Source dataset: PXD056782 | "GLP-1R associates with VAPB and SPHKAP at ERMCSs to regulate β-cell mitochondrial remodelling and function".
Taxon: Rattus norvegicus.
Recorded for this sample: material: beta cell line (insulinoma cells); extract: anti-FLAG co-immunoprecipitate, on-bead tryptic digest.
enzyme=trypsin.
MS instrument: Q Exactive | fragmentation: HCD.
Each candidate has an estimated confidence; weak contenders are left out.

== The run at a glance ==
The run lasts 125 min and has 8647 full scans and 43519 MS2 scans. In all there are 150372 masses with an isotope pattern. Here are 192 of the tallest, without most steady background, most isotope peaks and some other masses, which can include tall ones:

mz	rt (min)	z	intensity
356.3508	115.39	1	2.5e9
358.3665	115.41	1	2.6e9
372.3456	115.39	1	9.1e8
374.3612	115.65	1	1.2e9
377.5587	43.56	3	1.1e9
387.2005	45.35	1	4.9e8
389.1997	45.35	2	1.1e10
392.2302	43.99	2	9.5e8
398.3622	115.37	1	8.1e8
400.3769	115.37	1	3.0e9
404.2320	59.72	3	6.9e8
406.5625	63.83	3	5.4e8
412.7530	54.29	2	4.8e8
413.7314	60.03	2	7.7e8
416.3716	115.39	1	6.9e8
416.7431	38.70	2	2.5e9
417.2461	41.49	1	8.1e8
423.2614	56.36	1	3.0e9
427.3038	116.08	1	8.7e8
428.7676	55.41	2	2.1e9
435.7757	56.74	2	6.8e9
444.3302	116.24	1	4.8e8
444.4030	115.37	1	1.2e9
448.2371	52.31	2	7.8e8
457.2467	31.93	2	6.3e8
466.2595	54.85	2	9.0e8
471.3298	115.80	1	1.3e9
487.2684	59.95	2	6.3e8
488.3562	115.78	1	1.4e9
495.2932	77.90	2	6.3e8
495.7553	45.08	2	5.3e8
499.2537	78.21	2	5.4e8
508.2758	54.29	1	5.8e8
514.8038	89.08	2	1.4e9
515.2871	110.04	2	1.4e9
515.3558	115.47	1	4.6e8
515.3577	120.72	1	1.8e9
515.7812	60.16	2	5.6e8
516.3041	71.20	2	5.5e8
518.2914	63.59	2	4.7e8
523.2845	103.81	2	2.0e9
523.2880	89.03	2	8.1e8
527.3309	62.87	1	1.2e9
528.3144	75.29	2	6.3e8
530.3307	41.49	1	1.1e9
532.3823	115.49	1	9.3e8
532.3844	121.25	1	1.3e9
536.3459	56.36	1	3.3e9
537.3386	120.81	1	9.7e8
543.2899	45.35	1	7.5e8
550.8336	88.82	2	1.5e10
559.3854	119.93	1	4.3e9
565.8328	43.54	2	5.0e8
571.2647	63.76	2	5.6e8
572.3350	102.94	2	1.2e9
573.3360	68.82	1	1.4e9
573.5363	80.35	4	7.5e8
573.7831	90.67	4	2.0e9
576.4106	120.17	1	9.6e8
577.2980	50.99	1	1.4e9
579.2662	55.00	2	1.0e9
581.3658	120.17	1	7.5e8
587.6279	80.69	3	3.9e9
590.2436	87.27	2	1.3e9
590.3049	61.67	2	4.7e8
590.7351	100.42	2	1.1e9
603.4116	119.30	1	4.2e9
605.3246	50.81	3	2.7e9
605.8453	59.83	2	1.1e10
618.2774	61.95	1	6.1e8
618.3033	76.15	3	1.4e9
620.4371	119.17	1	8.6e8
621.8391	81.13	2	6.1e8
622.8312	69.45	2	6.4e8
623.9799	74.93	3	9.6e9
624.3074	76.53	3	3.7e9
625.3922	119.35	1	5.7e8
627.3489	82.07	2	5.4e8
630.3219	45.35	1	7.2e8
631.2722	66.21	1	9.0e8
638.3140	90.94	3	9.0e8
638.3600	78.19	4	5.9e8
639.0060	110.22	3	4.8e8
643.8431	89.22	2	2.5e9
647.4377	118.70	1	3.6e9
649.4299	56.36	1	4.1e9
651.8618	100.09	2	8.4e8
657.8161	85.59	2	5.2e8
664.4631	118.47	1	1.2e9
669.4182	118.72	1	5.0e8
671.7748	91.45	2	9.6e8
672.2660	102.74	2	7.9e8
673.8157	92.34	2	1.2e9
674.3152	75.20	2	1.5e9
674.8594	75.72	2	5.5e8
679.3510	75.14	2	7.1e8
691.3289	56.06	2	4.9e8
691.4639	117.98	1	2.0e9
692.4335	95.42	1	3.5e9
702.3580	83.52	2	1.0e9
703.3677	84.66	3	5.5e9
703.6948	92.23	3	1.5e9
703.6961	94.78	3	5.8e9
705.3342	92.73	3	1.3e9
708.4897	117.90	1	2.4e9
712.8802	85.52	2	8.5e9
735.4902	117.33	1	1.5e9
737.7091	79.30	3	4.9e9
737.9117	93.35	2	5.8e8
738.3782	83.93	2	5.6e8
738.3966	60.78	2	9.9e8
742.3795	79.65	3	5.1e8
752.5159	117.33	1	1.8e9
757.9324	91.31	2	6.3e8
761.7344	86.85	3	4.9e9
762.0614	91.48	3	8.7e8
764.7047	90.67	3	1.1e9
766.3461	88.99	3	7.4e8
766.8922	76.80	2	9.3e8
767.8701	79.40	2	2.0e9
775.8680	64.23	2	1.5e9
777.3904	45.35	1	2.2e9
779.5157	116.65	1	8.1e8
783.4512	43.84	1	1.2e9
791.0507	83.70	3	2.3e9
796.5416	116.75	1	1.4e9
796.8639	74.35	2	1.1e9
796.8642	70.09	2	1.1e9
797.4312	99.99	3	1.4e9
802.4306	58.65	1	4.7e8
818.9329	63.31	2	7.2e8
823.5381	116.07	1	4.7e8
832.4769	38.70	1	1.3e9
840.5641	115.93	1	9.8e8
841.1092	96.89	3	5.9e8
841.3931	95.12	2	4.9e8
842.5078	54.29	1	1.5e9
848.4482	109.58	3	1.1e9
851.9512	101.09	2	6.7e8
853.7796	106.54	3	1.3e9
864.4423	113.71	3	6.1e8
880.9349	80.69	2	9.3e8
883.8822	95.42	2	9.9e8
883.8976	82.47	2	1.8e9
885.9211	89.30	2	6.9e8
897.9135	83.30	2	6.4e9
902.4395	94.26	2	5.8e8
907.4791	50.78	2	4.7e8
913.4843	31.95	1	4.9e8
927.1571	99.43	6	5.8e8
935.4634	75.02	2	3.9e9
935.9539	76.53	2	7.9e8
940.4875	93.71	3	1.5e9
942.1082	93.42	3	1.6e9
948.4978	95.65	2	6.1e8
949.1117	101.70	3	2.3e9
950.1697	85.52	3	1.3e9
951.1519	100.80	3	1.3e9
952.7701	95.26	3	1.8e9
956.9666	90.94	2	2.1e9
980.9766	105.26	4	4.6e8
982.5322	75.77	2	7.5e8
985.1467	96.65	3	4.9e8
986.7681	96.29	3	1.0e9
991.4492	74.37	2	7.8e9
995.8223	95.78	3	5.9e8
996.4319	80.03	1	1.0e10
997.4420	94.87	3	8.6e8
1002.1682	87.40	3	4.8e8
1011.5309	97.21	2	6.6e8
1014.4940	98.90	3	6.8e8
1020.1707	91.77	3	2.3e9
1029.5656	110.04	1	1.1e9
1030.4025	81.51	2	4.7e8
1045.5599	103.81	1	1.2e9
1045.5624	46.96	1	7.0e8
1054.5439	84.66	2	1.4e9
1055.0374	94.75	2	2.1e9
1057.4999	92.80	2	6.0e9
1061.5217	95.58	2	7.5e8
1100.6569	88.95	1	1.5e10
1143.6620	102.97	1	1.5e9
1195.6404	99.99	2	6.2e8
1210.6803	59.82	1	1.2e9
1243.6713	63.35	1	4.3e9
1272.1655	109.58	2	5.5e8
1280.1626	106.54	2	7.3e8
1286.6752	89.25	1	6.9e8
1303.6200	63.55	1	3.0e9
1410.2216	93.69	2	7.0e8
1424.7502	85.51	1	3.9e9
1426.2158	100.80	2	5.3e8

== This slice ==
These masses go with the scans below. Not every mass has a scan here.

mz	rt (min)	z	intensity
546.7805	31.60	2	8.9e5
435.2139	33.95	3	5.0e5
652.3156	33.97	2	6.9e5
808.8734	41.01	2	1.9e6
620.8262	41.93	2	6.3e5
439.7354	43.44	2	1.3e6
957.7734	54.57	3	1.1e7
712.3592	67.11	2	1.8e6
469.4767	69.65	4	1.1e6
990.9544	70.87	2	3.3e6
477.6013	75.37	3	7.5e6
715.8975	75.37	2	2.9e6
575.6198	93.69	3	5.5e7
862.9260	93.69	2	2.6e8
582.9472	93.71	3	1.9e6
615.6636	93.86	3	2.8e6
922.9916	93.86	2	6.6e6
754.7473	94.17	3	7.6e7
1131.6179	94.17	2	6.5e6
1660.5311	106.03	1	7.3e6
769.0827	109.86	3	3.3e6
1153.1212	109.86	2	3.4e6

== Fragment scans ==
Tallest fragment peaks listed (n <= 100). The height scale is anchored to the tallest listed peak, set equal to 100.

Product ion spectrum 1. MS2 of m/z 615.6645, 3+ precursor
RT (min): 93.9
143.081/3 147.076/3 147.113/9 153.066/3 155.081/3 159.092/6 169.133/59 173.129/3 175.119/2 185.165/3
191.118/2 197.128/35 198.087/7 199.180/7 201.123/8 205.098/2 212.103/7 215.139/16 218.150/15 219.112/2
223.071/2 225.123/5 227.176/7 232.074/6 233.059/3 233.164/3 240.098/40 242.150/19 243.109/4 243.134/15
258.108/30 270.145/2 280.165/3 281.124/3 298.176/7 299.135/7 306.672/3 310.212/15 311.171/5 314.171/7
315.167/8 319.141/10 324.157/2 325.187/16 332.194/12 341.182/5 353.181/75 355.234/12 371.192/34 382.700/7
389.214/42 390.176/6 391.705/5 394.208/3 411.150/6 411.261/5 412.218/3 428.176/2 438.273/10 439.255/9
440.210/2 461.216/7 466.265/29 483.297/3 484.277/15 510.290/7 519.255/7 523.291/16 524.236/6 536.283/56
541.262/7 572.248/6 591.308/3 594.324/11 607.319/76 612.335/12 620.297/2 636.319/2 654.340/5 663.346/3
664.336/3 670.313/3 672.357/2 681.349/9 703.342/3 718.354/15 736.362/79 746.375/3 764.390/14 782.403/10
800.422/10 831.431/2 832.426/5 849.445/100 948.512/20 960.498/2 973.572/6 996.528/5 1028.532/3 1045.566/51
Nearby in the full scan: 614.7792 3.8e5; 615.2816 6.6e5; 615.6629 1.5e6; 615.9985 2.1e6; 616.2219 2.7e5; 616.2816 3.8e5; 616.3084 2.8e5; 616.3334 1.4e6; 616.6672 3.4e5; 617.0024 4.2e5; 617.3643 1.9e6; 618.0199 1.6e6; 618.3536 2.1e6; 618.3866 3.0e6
Identified fragments: 849.445 [y8], 736.362 [y7], 607.319 [y6], 353.181 [b3-H2O], 169.133 [internal PV-CO], 536.283 [y5], 1045.566 [y10], 389.214 [y4], 240.098 [b2-H2O], 197.128 [internal PV], 371.192 [b3], 258.108 [b2], 466.265 [b4-H2O], 948.512 [y9], 242.150 [internal QL], 523.291 [y10++], 215.139 [internal LE-CO], 718.354 [y7-H2O], 243.134 [internal LE], 484.277 [b4], 310.212 [internal PVL], 218.150 [y2], 332.194 [y3], 612.335 [b5], 355.234 [internal QLL], 594.324 [b5-H2O], 319.141 [internal FGN], 782.403 [b7-H2O], 147.113 [y1], 439.255 [internal PVLE], 315.167 [y3-NH3], 201.123 [y2-NH3], 199.180 [internal LL-CO], 227.176 [internal LL], 314.171 [internal LEA], 519.255 [y5-NH3], 510.290 [internal PVLEA], 298.176 [internal TPV], 390.176 [internal AFGN], 411.261 [internal TPVL], 996.528 [b9], 832.426 [y8-NH3], 225.123 [internal LE-H2O], 243.109 [internal GNA], 280.165 [internal TPV-H2O], 1028.532 [y10-NH3], 219.112 [internal AF], 205.098 [internal FG], 831.431 [y8-H2O], 191.118 [internal AF-CO]
Ranking:
1) EQLLQSTPVLEAFGNAK: 99%

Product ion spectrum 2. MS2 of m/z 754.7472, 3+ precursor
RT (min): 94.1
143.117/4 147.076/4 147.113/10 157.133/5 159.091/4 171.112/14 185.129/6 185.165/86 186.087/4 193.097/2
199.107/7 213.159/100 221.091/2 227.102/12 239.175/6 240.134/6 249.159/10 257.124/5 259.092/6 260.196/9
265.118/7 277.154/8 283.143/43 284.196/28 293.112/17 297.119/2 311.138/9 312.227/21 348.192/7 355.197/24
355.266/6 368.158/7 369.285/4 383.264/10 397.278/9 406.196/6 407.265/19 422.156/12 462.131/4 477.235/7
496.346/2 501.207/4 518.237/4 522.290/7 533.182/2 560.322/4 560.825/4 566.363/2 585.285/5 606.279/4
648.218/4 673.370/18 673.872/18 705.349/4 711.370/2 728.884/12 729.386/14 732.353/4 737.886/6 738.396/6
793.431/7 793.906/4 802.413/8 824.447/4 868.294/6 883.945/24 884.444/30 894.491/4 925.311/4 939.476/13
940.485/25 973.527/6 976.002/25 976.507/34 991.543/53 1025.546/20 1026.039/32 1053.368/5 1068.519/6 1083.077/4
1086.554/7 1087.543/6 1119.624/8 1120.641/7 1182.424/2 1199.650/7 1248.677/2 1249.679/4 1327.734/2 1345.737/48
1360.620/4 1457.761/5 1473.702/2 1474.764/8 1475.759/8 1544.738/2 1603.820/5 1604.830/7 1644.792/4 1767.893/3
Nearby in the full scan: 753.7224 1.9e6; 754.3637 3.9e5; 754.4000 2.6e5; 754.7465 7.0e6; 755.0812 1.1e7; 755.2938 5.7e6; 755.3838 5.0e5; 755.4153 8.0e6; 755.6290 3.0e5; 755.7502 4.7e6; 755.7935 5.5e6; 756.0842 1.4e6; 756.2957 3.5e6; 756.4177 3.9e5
Identified fragments: 213.159 [b2], 185.165 [a2], 991.543 [y9], 1345.737 [y12], 976.507 [y17++ isotope], 1026.039 [y18++ isotope], 884.444 [y15++ isotope], 284.196 [internal LVA], 976.002 [y17++], 940.485 [y16++], 355.197 [internal PEK], 883.945 [y15++], 312.227 [b3], 1025.546 [y18++], 407.265 [y3], 673.872 [y12++ isotope], 673.370 [y12++], 293.112 [internal YE], 171.112 [internal VA], 729.386 [y13-H2O++ isotope], 422.156 [internal YEE], 728.884 [y13-H2O++], 227.102 [internal EP], 249.159 [internal LY-CO], 147.113 [y1], 383.264 [b4], 397.278 [internal LVAL], 260.196 [y2], 277.154 [internal LY], 1475.759 [y13 isotope], 1474.764 [y13], 802.413 [y14++], 1604.830 [y14 isotope], 522.290 [y4], 265.118 [internal YE-CO], 477.235 [internal ALYE], 348.192 [internal ALY], 199.107 [internal PT], 973.527 [y9-H2O], 259.092 [internal EE], 406.196 [internal LYE], 185.129 [internal AL], 737.886 [y13++], 1603.820 [y14], 585.285 [internal PTSALD], 1457.761 [y13-NH3], 157.133 [internal AL-CO], 143.117 [internal VA-CO], 560.825 [y10++ isotope], 894.491 [y8], 793.906 [y14-NH3++], 560.322 [y10++], 1327.734 [y12-H2O], 496.346 [b5], 1248.677 [y11]
Ranking:
1) VLVALYEEPEKPTSALDFLK: 99%

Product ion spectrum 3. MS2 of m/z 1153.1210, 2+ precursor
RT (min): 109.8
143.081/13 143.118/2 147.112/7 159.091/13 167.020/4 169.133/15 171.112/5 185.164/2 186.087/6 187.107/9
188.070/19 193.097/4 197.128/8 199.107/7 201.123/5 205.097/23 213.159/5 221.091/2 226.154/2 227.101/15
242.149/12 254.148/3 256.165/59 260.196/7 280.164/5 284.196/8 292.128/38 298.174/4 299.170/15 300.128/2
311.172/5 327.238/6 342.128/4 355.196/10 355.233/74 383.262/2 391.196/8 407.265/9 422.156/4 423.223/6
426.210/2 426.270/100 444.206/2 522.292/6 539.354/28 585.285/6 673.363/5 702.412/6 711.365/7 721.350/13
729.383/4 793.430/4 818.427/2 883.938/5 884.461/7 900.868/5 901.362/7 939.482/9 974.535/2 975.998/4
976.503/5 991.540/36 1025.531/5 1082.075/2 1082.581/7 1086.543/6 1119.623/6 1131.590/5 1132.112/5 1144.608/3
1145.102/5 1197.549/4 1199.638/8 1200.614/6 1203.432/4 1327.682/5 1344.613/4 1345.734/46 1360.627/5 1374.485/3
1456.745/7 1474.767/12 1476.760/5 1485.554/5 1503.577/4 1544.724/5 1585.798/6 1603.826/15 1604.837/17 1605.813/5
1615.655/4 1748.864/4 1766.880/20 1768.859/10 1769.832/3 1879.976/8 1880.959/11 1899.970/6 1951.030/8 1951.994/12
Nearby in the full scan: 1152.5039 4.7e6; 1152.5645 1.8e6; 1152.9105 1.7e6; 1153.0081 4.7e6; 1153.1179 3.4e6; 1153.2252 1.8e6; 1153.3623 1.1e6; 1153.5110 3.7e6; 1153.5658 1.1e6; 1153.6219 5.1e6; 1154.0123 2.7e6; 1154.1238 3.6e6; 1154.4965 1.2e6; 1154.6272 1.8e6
Compared with scan 2, the neutral mass is about 43.01 Da heavier. Shared peaks include scan 2's y9, y12, y12++, y13, y14, y15++, y17++ and y18++. Shifted by that mass: that scan's b2 to 256.165, b3 to 355.233, b4 to 426.270, b5 to 539.354.
Identified fragments: 426.270 [b4], 355.233 [b3], 256.165 [b2], 1345.734 [y12], 991.540 [y9], 539.354 [b5], 1766.880 [y15], 1604.837 [y14 isotope], 1603.826 [y14], 227.101 [internal EP], 143.081 [b1], 1474.767 [y13], 1880.959 [b17-H2O], 355.196 [internal PEK], 407.265 [y3], 1951.030 [y17], 284.196 [internal LVA], 1879.976 [y16], 1456.745 [y13-H2O], 260.196 [y2], 147.112 [y1], 199.107 [internal PT], 327.238 [a3], 702.412 [b6], 1119.623 [y10], 1585.798 [y14-H2O], 585.285 [internal PTSALD], 522.292 [y4], 1145.102 [p-NH3++ isotope], 673.363 [y12++], 976.503 [y17++ isotope], 213.159 [internal LV], 883.938 [y15++], 171.112 [internal VA], 1025.531 [y18++], 793.430 [y7], 1748.864 [y15-H2O], 729.383 [y13-NH3++], 975.998 [y17++], 422.156 [internal YEE], 1144.608 [p-NH3++], 185.164 [internal LV-CO], 226.154 [internal KP], 1082.075 [y19++], 143.118 [internal VA-CO], 974.535 [y9-NH3]
Ranking:
1) [+43.0058]-VLVALYEEPEKPTSALDFLK: 90%

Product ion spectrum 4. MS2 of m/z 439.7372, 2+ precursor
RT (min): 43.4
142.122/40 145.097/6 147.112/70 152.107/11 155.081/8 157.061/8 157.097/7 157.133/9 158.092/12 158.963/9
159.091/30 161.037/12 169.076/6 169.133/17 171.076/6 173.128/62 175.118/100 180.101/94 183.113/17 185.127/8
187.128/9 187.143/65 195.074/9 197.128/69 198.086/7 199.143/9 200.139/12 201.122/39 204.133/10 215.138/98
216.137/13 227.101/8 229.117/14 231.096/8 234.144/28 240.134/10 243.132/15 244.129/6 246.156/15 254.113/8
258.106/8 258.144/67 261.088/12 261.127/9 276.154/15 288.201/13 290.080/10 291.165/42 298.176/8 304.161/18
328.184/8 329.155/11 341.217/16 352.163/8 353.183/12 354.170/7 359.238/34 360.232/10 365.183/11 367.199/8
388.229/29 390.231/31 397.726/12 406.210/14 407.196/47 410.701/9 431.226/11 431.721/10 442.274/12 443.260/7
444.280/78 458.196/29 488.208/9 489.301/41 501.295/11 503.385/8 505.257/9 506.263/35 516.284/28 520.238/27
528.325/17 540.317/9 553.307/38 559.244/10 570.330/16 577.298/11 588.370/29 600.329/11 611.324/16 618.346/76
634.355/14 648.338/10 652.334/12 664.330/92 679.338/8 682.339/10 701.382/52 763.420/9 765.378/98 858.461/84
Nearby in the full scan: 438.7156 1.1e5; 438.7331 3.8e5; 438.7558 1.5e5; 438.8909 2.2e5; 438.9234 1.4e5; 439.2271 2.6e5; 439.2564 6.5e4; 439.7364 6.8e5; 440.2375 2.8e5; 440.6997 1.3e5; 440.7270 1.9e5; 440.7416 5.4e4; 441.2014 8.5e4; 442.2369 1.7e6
Identified fragments: 765.378 [y7], 215.138 [b2], 664.330 [y6], 147.112 [y1], 197.128 [b2-H2O], 258.144 [y2-H2O], 187.143 [a2], 407.196 [y3], 506.263 [y4], 276.154 [y2], 431.226 [p-NH3++], 577.298 [y5]
Ranking:
1) LTSAVMEK: 99%

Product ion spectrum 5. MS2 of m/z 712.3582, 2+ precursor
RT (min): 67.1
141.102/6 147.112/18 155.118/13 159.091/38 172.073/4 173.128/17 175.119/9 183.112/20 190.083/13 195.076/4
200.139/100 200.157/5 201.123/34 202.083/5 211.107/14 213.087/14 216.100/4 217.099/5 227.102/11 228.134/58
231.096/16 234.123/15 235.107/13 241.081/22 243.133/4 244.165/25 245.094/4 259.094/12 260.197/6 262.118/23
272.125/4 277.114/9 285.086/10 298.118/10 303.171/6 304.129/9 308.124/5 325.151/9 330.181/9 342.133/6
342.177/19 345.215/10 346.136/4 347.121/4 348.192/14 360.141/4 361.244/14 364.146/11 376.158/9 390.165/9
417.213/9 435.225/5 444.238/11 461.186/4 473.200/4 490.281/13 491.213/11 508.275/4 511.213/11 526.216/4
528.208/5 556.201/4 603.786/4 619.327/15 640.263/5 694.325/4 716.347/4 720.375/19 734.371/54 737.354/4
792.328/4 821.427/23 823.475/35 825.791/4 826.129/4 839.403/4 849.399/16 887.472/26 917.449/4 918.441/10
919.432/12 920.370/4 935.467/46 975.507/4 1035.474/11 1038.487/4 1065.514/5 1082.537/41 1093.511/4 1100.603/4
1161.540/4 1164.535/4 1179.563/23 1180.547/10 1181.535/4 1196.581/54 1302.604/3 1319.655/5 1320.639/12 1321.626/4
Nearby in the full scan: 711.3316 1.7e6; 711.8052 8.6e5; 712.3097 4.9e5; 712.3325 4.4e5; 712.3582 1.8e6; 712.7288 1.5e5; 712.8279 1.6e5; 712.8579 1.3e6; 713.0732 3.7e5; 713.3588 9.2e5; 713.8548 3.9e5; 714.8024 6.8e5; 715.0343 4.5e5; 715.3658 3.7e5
Identified fragments: 200.139 [a2], 228.134 [b2], 1196.581 [y10], 935.467 [y8], 1082.537 [y9], 1179.563 [y10-NH3], 821.427 [y7], 342.177 [b3], 720.375 [y6], 147.112 [y1], 619.327 [y5], 361.244 [y3], 211.107 [b2-NH3], 490.281 [y4], 918.441 [y8-NH3], 325.151 [b3-NH3], 260.197 [y2], 1065.514 [y9-NH3], 360.141 [internal TEE], 461.186 [internal TTEE], 917.449 [y8-H2O]
Ranking:
1) NLNFNTTEETLK: 99%
Looks chimeric with: EEEWDPEYTPK (2+, m/z 711.81): 244.165 [y2], 259.094 [b2], 345.215 [y3], 508.275 [y4], 734.371 [y6], 849.399 [y7], 1035.474 [y8]

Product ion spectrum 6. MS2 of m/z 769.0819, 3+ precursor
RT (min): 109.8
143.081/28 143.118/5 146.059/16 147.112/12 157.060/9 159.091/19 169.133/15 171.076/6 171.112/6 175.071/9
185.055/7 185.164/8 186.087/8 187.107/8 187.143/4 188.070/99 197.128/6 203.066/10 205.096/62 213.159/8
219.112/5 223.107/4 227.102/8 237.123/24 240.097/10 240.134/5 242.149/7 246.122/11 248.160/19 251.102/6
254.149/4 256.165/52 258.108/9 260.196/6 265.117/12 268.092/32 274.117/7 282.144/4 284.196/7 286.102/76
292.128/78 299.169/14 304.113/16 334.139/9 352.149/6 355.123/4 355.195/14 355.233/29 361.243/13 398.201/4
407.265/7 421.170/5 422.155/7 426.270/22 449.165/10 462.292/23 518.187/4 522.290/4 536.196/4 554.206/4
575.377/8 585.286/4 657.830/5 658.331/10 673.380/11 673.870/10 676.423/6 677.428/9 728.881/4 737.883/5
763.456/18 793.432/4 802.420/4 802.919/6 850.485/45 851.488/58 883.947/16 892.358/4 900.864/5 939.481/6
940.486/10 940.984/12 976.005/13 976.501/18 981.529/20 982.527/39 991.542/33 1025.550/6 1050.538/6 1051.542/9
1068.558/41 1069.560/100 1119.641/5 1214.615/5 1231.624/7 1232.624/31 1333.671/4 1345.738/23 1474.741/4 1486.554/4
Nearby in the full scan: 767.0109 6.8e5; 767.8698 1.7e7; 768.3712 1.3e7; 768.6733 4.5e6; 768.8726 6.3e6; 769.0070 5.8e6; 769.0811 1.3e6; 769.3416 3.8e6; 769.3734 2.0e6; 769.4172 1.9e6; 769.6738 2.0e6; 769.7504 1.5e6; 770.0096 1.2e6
Same neutral mass as scan 3, in a different charge state and at about the same time. Shared peaks include that scan's y3, y4, y9, y10, y12, y15++, y17++ and y18++.
Identified fragments: 256.165 [b2], 991.542 [y9], 355.233 [b3], 143.081 [b1], 1345.738 [y12], 426.270 [b4], 976.501 [y17++ isotope], 883.947 [y15++], 976.005 [y17++], 940.984 [b17-H2O++], 147.112 [y1], 940.486 [y16++], 407.265 [y3], 802.919 [y14++ isotope], 1025.550 [y18++], 260.196 [y2], 1119.641 [y10], 737.883 [y13++], 802.420 [y14++], 728.881 [y13-H2O++], 522.290 [y4]
Ranking:
1) [+43.0058]-VLVALYEEPEKPTSALDFLK: 80%

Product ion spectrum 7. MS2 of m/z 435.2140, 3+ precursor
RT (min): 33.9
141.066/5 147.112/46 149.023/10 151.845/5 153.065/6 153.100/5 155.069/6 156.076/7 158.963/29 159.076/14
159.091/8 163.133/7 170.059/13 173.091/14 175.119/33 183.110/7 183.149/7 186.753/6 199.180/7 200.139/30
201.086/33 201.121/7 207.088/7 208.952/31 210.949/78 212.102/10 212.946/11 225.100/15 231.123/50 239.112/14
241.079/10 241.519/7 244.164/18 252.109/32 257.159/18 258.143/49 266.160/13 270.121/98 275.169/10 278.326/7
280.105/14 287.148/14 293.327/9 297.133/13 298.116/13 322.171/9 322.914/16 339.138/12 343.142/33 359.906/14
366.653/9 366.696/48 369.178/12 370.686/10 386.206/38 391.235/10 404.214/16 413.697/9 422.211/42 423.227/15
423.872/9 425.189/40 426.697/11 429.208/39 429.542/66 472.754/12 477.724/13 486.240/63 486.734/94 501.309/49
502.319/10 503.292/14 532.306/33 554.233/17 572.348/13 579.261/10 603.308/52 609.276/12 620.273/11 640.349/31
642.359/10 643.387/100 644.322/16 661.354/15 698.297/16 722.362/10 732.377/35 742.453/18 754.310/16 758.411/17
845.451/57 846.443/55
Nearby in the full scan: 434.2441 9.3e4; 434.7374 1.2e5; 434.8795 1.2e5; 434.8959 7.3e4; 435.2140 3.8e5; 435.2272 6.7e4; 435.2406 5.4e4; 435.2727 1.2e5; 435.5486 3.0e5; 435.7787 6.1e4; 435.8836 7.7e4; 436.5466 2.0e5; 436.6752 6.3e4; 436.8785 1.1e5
Identified fragments: 486.734 [y8-NH3++], 429.542 [p-NH3+++], 486.240 [y8-H2O++], 258.143 [y2-NH3], 366.696 [y6++], 147.112 [y1], 422.211 [y7-H2O++], 425.189 [b3-H2O], 429.208 [p-H2O+++], 386.206 [y3-H2O], 732.377 [y6], 532.306 [y4], 257.159 [y2-H2O], 554.233 [b4-H2O], 404.214 [y3], 754.310 [b6-H2O], 644.322 [y5-NH3], 661.354 [y5], 287.148 [a2], 298.116 [b2-NH3], 297.133 [b2-H2O], 579.261 [b9++], 275.169 [y2], 322.171 [y5-H2O++], 159.091 [Imm-W]
Ranking:
1) QWQEAEKEQK: 99%

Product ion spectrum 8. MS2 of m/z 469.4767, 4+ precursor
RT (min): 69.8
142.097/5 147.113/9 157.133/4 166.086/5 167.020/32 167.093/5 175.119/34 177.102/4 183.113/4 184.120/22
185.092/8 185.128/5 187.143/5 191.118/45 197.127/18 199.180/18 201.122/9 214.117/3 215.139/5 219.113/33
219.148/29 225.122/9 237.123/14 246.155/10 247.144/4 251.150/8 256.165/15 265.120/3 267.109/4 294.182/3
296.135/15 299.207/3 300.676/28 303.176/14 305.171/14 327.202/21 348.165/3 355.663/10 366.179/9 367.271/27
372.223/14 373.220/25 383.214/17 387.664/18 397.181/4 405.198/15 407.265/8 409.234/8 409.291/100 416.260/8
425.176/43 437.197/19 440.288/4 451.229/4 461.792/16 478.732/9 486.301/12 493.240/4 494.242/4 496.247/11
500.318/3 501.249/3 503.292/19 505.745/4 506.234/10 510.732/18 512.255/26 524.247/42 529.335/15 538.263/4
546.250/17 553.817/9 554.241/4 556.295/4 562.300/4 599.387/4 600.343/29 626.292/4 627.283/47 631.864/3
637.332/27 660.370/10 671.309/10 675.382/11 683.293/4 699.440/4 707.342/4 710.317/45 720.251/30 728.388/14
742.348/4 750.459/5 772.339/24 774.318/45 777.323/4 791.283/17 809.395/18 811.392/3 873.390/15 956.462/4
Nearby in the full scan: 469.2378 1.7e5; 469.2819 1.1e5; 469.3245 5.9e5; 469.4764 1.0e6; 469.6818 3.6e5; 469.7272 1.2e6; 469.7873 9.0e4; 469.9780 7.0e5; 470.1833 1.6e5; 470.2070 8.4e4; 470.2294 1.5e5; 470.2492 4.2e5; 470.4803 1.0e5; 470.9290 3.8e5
Identified fragments: 627.283 [y5], 774.318 [y6], 710.317 [y6-CH4SO], 425.176 [b4], 524.247 [b5], 175.119 [y1], 637.332 [b6], 512.255 [y4], 437.197 [y7++], 809.395 [y7-CH4SO], 387.664 [y6++], 510.732 [y8++], 546.250 [y9++], 383.214 [y3], 296.135 [b3], 405.198 [y7-CH4SO++], 873.390 [y7], 506.234 [b5-H2O], 355.663 [y6-CH4SO++], 246.155 [y2], 366.179 [internal HEV], 478.732 [y8-CH4SO++], 494.242 [y4-H2O], 956.462 [y8-CH4SO], 397.181 [a4], 348.165 [internal HEV-H2O]
Ranking:
1) GTHEVIFAFVM[+15.9949]DEHAR: 99%

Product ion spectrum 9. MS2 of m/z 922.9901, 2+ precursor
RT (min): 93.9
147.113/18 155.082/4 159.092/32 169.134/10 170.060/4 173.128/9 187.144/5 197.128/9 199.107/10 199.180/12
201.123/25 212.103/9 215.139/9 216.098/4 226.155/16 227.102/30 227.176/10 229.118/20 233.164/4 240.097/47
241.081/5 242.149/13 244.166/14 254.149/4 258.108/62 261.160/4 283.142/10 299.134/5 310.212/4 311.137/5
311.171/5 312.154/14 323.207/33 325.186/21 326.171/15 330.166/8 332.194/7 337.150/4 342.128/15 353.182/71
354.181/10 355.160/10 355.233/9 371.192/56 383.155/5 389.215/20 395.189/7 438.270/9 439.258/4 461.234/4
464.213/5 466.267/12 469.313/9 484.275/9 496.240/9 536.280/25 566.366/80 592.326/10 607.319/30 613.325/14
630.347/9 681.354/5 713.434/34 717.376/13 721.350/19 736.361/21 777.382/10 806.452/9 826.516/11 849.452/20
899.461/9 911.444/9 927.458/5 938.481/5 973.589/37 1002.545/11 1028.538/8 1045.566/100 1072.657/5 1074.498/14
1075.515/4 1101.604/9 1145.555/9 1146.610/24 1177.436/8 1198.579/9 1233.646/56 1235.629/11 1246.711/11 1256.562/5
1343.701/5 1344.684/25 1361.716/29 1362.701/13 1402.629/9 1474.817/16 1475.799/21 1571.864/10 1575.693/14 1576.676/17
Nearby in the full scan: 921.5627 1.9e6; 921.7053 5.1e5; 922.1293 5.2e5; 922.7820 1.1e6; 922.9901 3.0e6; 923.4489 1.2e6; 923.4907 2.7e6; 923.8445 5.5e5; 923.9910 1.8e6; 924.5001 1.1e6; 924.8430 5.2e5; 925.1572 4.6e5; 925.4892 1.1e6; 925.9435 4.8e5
Same neutral mass as scan 1, in a different charge state and at about the same time. The peaks in common include scan 1's y1, y3, y4, y5, y6, y7, y8 and y10.
Identified fragments: 1045.566 [y10], 353.182 [b3-H2O], 258.108 [b2], 1233.646 [y12], 371.192 [b3], 240.097 [b2-H2O], 607.319 [y6], 1361.716 [y13], 201.123 [y2-NH3], 536.280 [y5], 1344.684 [y13-NH3], 1146.610 [y11], 736.361 [y7], 849.452 [y8], 389.215 [y4], 147.113 [y1], 242.149 [internal QL], 466.267 [b4-H2O], 199.180 [internal LL-CO], 227.176 [internal LL], 169.134 [internal PV-CO], 199.107 [internal TP], 484.275 [b4], 197.128 [internal PV], 355.233 [internal QLL], 1028.538 [y10-NH3], 332.194 [y3], 241.081 [b2-NH3], 1343.701 [y13-H2O], 681.354 [y13++], 439.258 [internal PVLE], 216.098 [internal QS], 310.212 [internal PVL]
Ranking:
1) EQLLQSTPVLEAFGNAK: 99%

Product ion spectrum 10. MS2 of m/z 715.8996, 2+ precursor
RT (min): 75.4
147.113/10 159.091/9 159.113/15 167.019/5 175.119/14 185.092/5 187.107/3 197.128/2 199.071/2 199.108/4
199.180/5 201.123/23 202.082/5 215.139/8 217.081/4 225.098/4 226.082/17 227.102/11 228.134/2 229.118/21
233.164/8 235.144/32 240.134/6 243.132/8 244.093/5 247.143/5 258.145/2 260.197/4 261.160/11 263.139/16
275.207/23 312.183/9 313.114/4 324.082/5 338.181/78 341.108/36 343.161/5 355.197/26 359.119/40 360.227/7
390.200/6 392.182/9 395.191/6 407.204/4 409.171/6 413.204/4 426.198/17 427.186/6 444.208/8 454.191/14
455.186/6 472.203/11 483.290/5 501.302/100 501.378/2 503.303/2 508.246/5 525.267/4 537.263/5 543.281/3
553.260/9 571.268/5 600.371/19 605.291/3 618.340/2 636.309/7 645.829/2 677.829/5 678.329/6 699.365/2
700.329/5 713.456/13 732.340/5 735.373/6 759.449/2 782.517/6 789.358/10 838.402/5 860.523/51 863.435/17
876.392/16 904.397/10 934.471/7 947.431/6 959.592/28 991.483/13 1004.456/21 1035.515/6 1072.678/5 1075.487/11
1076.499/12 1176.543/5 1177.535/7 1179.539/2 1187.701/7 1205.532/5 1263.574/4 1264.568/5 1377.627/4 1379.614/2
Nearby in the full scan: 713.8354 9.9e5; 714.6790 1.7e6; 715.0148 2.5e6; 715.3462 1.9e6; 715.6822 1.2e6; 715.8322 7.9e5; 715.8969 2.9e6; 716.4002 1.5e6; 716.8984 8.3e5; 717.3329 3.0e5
Identified fragments: 501.302 [y4], 860.523 [y7], 359.119 [b3], 341.108 [b3-H2O], 959.592 [y8], 355.197 [internal PEK], 275.207 [y2], 600.371 [y5], 226.082 [b2-H2O], 454.191 [b4-H2O], 713.456 [y6], 472.203 [b4], 147.113 [y1], 553.260 [b5-H2O], 444.208 [a4], 1187.701 [y10], 360.227 [internal LVF], 700.329 [b6-H2O], 343.161 [internal NDL], 244.093 [b2], 1072.678 [y9], 571.268 [b5], 483.290 [y4-H2O]
Ranking:
1) ENDLVFLVPEKK: 99%
Looks chimeric with: YVELFLNSTAGASGGAYEHR (3+, m/z 714.68): 175.119 [y1], 263.139 [b2], 392.182 [b3], 732.340 [y6], 789.358 [y7], 876.392 [y8], 947.431 [y9], 1004.456 [y10], 1075.487 [y11], 1176.543 [y12], 1263.574 [y13]

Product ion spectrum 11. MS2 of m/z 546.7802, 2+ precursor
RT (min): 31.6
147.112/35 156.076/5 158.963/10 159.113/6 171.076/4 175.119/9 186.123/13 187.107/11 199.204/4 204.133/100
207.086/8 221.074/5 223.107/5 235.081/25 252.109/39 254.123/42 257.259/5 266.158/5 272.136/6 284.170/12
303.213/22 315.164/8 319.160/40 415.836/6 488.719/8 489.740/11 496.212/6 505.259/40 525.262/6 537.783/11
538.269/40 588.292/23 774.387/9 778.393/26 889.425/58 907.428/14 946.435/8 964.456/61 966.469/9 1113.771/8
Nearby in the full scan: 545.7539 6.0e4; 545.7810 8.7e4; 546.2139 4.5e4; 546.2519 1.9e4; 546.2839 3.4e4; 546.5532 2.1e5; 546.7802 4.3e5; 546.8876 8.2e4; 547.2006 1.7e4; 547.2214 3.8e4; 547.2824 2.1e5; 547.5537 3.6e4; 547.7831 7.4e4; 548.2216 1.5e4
Identified fragments: 204.133 [y2], 964.456 [y10], 889.425 [b9], 319.160 [y3], 538.269 [p-NH3++], 505.259 [y5], 147.112 [y1], 778.393 [y8], 588.292 [b6], 907.428 [y9], 186.123 [b2], 187.107 [y2-NH3], 774.387 [b8], 315.164 [b3], 946.435 [b10]
Ranking:
1) KGESSVSVDGK: 99%

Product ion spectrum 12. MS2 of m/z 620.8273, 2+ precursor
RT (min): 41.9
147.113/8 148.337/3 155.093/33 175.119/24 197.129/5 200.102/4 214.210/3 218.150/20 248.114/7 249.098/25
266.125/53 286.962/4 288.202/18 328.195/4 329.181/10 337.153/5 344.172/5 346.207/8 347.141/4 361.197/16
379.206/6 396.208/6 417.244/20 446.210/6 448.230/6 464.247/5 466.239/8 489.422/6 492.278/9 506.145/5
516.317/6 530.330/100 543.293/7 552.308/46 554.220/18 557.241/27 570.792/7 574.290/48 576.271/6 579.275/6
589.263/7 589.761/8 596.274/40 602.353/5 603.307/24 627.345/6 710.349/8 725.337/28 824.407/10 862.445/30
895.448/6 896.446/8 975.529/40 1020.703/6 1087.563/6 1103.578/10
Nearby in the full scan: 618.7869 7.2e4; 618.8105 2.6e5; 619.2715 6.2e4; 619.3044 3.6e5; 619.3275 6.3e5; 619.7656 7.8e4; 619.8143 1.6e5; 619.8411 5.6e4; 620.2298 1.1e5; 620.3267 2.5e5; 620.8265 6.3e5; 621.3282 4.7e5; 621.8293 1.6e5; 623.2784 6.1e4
Identified fragments: 266.125 [b2], 552.308 [y10++], 975.529 [y9], 862.445 [y8], 725.337 [b6], 249.098 [b2-NH3], 417.244 [y4], 218.150 [y2], 361.197 [b3-H2O], 329.181 [y3-NH3], 1103.578 [y10], 824.407 [b7], 346.207 [y3], 147.113 [y1], 466.239 [b4], 248.114 [b2-H2O], 543.293 [y10-H2O++], 895.448 [b8], 516.317 [y5], 579.275 [b5-H2O], 448.230 [b8++], 627.345 [y6-NH3], 379.206 [b3], 446.210 [internal SMQV], 347.141 [internal SMQ], 200.102 [internal AQ]
Ranking:
1) HQISMQVAQAK: 99%

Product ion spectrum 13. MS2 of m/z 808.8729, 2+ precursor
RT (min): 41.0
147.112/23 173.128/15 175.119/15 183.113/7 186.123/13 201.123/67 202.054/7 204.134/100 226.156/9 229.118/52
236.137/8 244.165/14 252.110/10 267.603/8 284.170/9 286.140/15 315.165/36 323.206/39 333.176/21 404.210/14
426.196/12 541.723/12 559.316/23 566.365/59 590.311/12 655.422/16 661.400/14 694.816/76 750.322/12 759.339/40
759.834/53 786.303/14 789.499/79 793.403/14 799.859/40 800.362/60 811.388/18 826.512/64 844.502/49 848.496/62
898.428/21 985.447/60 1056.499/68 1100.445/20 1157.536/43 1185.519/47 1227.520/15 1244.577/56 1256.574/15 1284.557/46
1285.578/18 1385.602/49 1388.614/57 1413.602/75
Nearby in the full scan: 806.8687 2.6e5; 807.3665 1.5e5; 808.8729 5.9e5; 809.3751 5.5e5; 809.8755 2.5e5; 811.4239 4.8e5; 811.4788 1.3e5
Identified fragments: none
Ranking: not identified

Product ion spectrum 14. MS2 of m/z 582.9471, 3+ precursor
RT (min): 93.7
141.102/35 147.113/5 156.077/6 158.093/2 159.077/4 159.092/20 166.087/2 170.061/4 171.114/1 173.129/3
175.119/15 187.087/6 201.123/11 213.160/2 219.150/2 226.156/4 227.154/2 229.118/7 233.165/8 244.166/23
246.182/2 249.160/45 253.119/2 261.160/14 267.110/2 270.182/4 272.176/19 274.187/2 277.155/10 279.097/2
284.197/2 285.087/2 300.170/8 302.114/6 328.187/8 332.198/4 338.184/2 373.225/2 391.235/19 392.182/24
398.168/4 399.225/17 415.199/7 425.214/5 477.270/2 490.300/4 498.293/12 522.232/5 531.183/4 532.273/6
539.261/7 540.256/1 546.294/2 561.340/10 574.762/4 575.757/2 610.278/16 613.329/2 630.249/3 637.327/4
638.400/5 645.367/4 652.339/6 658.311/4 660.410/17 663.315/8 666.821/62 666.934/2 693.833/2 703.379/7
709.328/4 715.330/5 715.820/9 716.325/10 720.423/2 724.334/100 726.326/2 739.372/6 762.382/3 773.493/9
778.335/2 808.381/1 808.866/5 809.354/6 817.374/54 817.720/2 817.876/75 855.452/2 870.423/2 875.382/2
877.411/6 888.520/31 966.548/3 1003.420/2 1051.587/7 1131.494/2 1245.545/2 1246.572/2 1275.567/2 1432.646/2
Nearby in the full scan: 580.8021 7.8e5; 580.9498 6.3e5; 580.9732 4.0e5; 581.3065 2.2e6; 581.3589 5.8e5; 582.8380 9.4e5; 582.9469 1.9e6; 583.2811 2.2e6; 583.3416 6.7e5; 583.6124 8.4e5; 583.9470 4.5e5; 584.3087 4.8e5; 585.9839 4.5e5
Identified fragments: none
Ranking: unidentified

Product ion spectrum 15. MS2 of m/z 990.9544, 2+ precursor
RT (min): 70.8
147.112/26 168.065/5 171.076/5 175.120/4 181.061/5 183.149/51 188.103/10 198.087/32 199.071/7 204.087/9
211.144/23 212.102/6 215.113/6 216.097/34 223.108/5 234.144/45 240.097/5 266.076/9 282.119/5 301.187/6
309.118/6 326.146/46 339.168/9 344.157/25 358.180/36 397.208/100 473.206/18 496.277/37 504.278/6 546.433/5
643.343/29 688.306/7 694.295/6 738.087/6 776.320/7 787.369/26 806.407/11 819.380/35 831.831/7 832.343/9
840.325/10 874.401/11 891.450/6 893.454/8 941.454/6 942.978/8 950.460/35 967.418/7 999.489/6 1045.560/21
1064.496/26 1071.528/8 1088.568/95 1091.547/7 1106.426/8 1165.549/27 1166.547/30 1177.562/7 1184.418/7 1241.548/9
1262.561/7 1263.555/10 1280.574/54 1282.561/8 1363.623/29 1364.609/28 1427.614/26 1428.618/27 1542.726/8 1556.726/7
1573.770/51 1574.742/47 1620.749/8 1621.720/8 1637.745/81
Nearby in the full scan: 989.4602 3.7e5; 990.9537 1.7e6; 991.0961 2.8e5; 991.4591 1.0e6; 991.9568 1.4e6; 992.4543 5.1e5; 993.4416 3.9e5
Identified fragments: 397.208 [y3], 1637.745 [y14], 1280.574 [y11], 183.149 [internal PI-CO], 326.146 [b3-H2O], 234.144 [y2], 496.277 [y4], 358.180 [internal PIM[+15.9949]], 950.460 [y8], 819.380 [y14++], 216.097 [b2], 198.087 [b2-H2O], 1166.547 [y10 isotope], 643.343 [y5], 1165.549 [y10], 1428.618 [y12 isotope], 1064.496 [y9], 1427.614 [y12], 147.112 [y1], 344.157 [b3], 211.144 [internal PI], 473.206 [internal PIM[+15.9949]N[+0.9840]], 806.407 [y6], 874.401 [y15-H2O++], 188.103 [a2], 1263.555 [y11-NH3], 1262.561 [y11-H2O], 199.071 [b2-NH3]
Ranking:
1) NTQPIM[+15.9949]N[+0.9840]TNGSYFVYSK: 90%
2) NTQPIM[+15.9949]NTN[+0.9840]GSYFVYSK: 5%
Same sequence; the site is what is uncertain.

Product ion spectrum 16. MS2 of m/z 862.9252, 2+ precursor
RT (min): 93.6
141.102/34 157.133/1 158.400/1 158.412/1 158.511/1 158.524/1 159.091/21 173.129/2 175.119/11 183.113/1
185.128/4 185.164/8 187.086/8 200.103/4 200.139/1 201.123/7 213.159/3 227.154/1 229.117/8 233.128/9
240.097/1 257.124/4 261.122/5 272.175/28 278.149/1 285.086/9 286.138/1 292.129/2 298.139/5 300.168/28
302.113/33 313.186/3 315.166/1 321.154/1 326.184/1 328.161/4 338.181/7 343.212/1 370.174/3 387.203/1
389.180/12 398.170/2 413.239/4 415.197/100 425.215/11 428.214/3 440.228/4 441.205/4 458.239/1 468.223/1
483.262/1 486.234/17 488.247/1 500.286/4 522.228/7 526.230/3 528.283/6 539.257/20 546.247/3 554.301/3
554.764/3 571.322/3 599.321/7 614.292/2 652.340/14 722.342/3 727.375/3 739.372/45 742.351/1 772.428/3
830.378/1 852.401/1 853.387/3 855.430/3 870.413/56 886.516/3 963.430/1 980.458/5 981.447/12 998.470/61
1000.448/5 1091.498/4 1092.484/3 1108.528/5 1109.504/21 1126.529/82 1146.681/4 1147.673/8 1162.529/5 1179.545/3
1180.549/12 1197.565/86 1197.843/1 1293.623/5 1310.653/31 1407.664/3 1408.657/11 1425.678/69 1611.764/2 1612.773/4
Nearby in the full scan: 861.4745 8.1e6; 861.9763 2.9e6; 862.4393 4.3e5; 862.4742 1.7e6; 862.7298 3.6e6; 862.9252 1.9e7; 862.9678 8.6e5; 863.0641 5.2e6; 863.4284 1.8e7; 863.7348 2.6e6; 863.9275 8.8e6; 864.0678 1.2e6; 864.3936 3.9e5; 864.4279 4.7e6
Identified fragments: 415.197 [b3], 1197.565 [y10], 1126.529 [y9], 1425.678 [y12], 998.470 [y8], 870.413 [y7], 739.372 [y6], 302.113 [internal WD], 1310.653 [y11], 300.168 [b2], 272.175 [a2], 1109.504 [y9-NH3], 159.091 [Imm-W], 539.257 [y4], 486.234 [internal WDLA], 652.340 [y5], 981.447 [y8-NH3], 1180.549 [y10-NH3], 1408.657 [y12-NH3], 425.215 [y3], 175.119 [y1], 229.117 [internal DL], 201.123 [internal SL], 338.181 [y2], 599.321 [b5], 522.228 [y4-NH3], 528.283 [b4], 1108.528 [y9-H2O], 1293.623 [y11-NH3], 980.458 [y8-H2O], 185.128 [internal LA], 257.124 [internal QQ], 200.103 [internal AQ], 500.286 [a4], 1612.773 [y13 isotope], 328.161 [internal AQQ], 727.375 [b6], 571.322 [a5], 554.764 [y9-H2O++], 853.387 [y7-NH3], 855.430 [b7], 313.186 [internal LAQ], 1407.664 [y12-H2O], 428.214 [internal DLAQ], 722.342 [y6-NH3], 1179.545 [y10-H2O], 173.129 [internal SL-CO], 1611.764 [y13], 183.113 [internal SL-H2O], 157.133 [internal LA-CO], 321.154 [y2-NH3], 852.401 [y7-H2O], 387.203 [a3], 315.166 [internal SLN]
Ranking:
1) IWDLAQQMSLNSYR: 99%

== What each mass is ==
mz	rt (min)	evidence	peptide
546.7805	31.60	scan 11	KGESSVSVDGK
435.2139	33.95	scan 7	QWQEAEKEQK
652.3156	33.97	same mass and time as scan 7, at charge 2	QWQEAEKEQK
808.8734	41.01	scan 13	unknown
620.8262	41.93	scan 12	HQISMQVAQAK
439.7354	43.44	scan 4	LTSAVMEK
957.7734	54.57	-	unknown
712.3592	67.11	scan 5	NLNFNTTEETLK
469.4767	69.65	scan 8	GTHEVIFAFVM[+15.9949]DEHAR
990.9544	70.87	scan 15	NTQPIM[+15.9949]N[+0.9840]TNGSYFVYSK (site uncertain)
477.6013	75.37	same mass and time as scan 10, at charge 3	ENDLVFLVPEKK
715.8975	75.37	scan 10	ENDLVFLVPEKK
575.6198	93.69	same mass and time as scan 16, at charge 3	IWDLAQQMSLNSYR
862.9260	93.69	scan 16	IWDLAQQMSLNSYR
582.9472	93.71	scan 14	unknown
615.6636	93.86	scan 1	EQLLQSTPVLEAFGNAK
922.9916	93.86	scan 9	EQLLQSTPVLEAFGNAK
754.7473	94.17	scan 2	VLVALYEEPEKPTSALDFLK
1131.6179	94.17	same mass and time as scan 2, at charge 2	VLVALYEEPEKPTSALDFLK
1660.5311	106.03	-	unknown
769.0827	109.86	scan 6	[+43.0058]-VLVALYEEPEKPTSALDFLK (uncertain)
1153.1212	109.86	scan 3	[+43.0058]-VLVALYEEPEKPTSALDFLK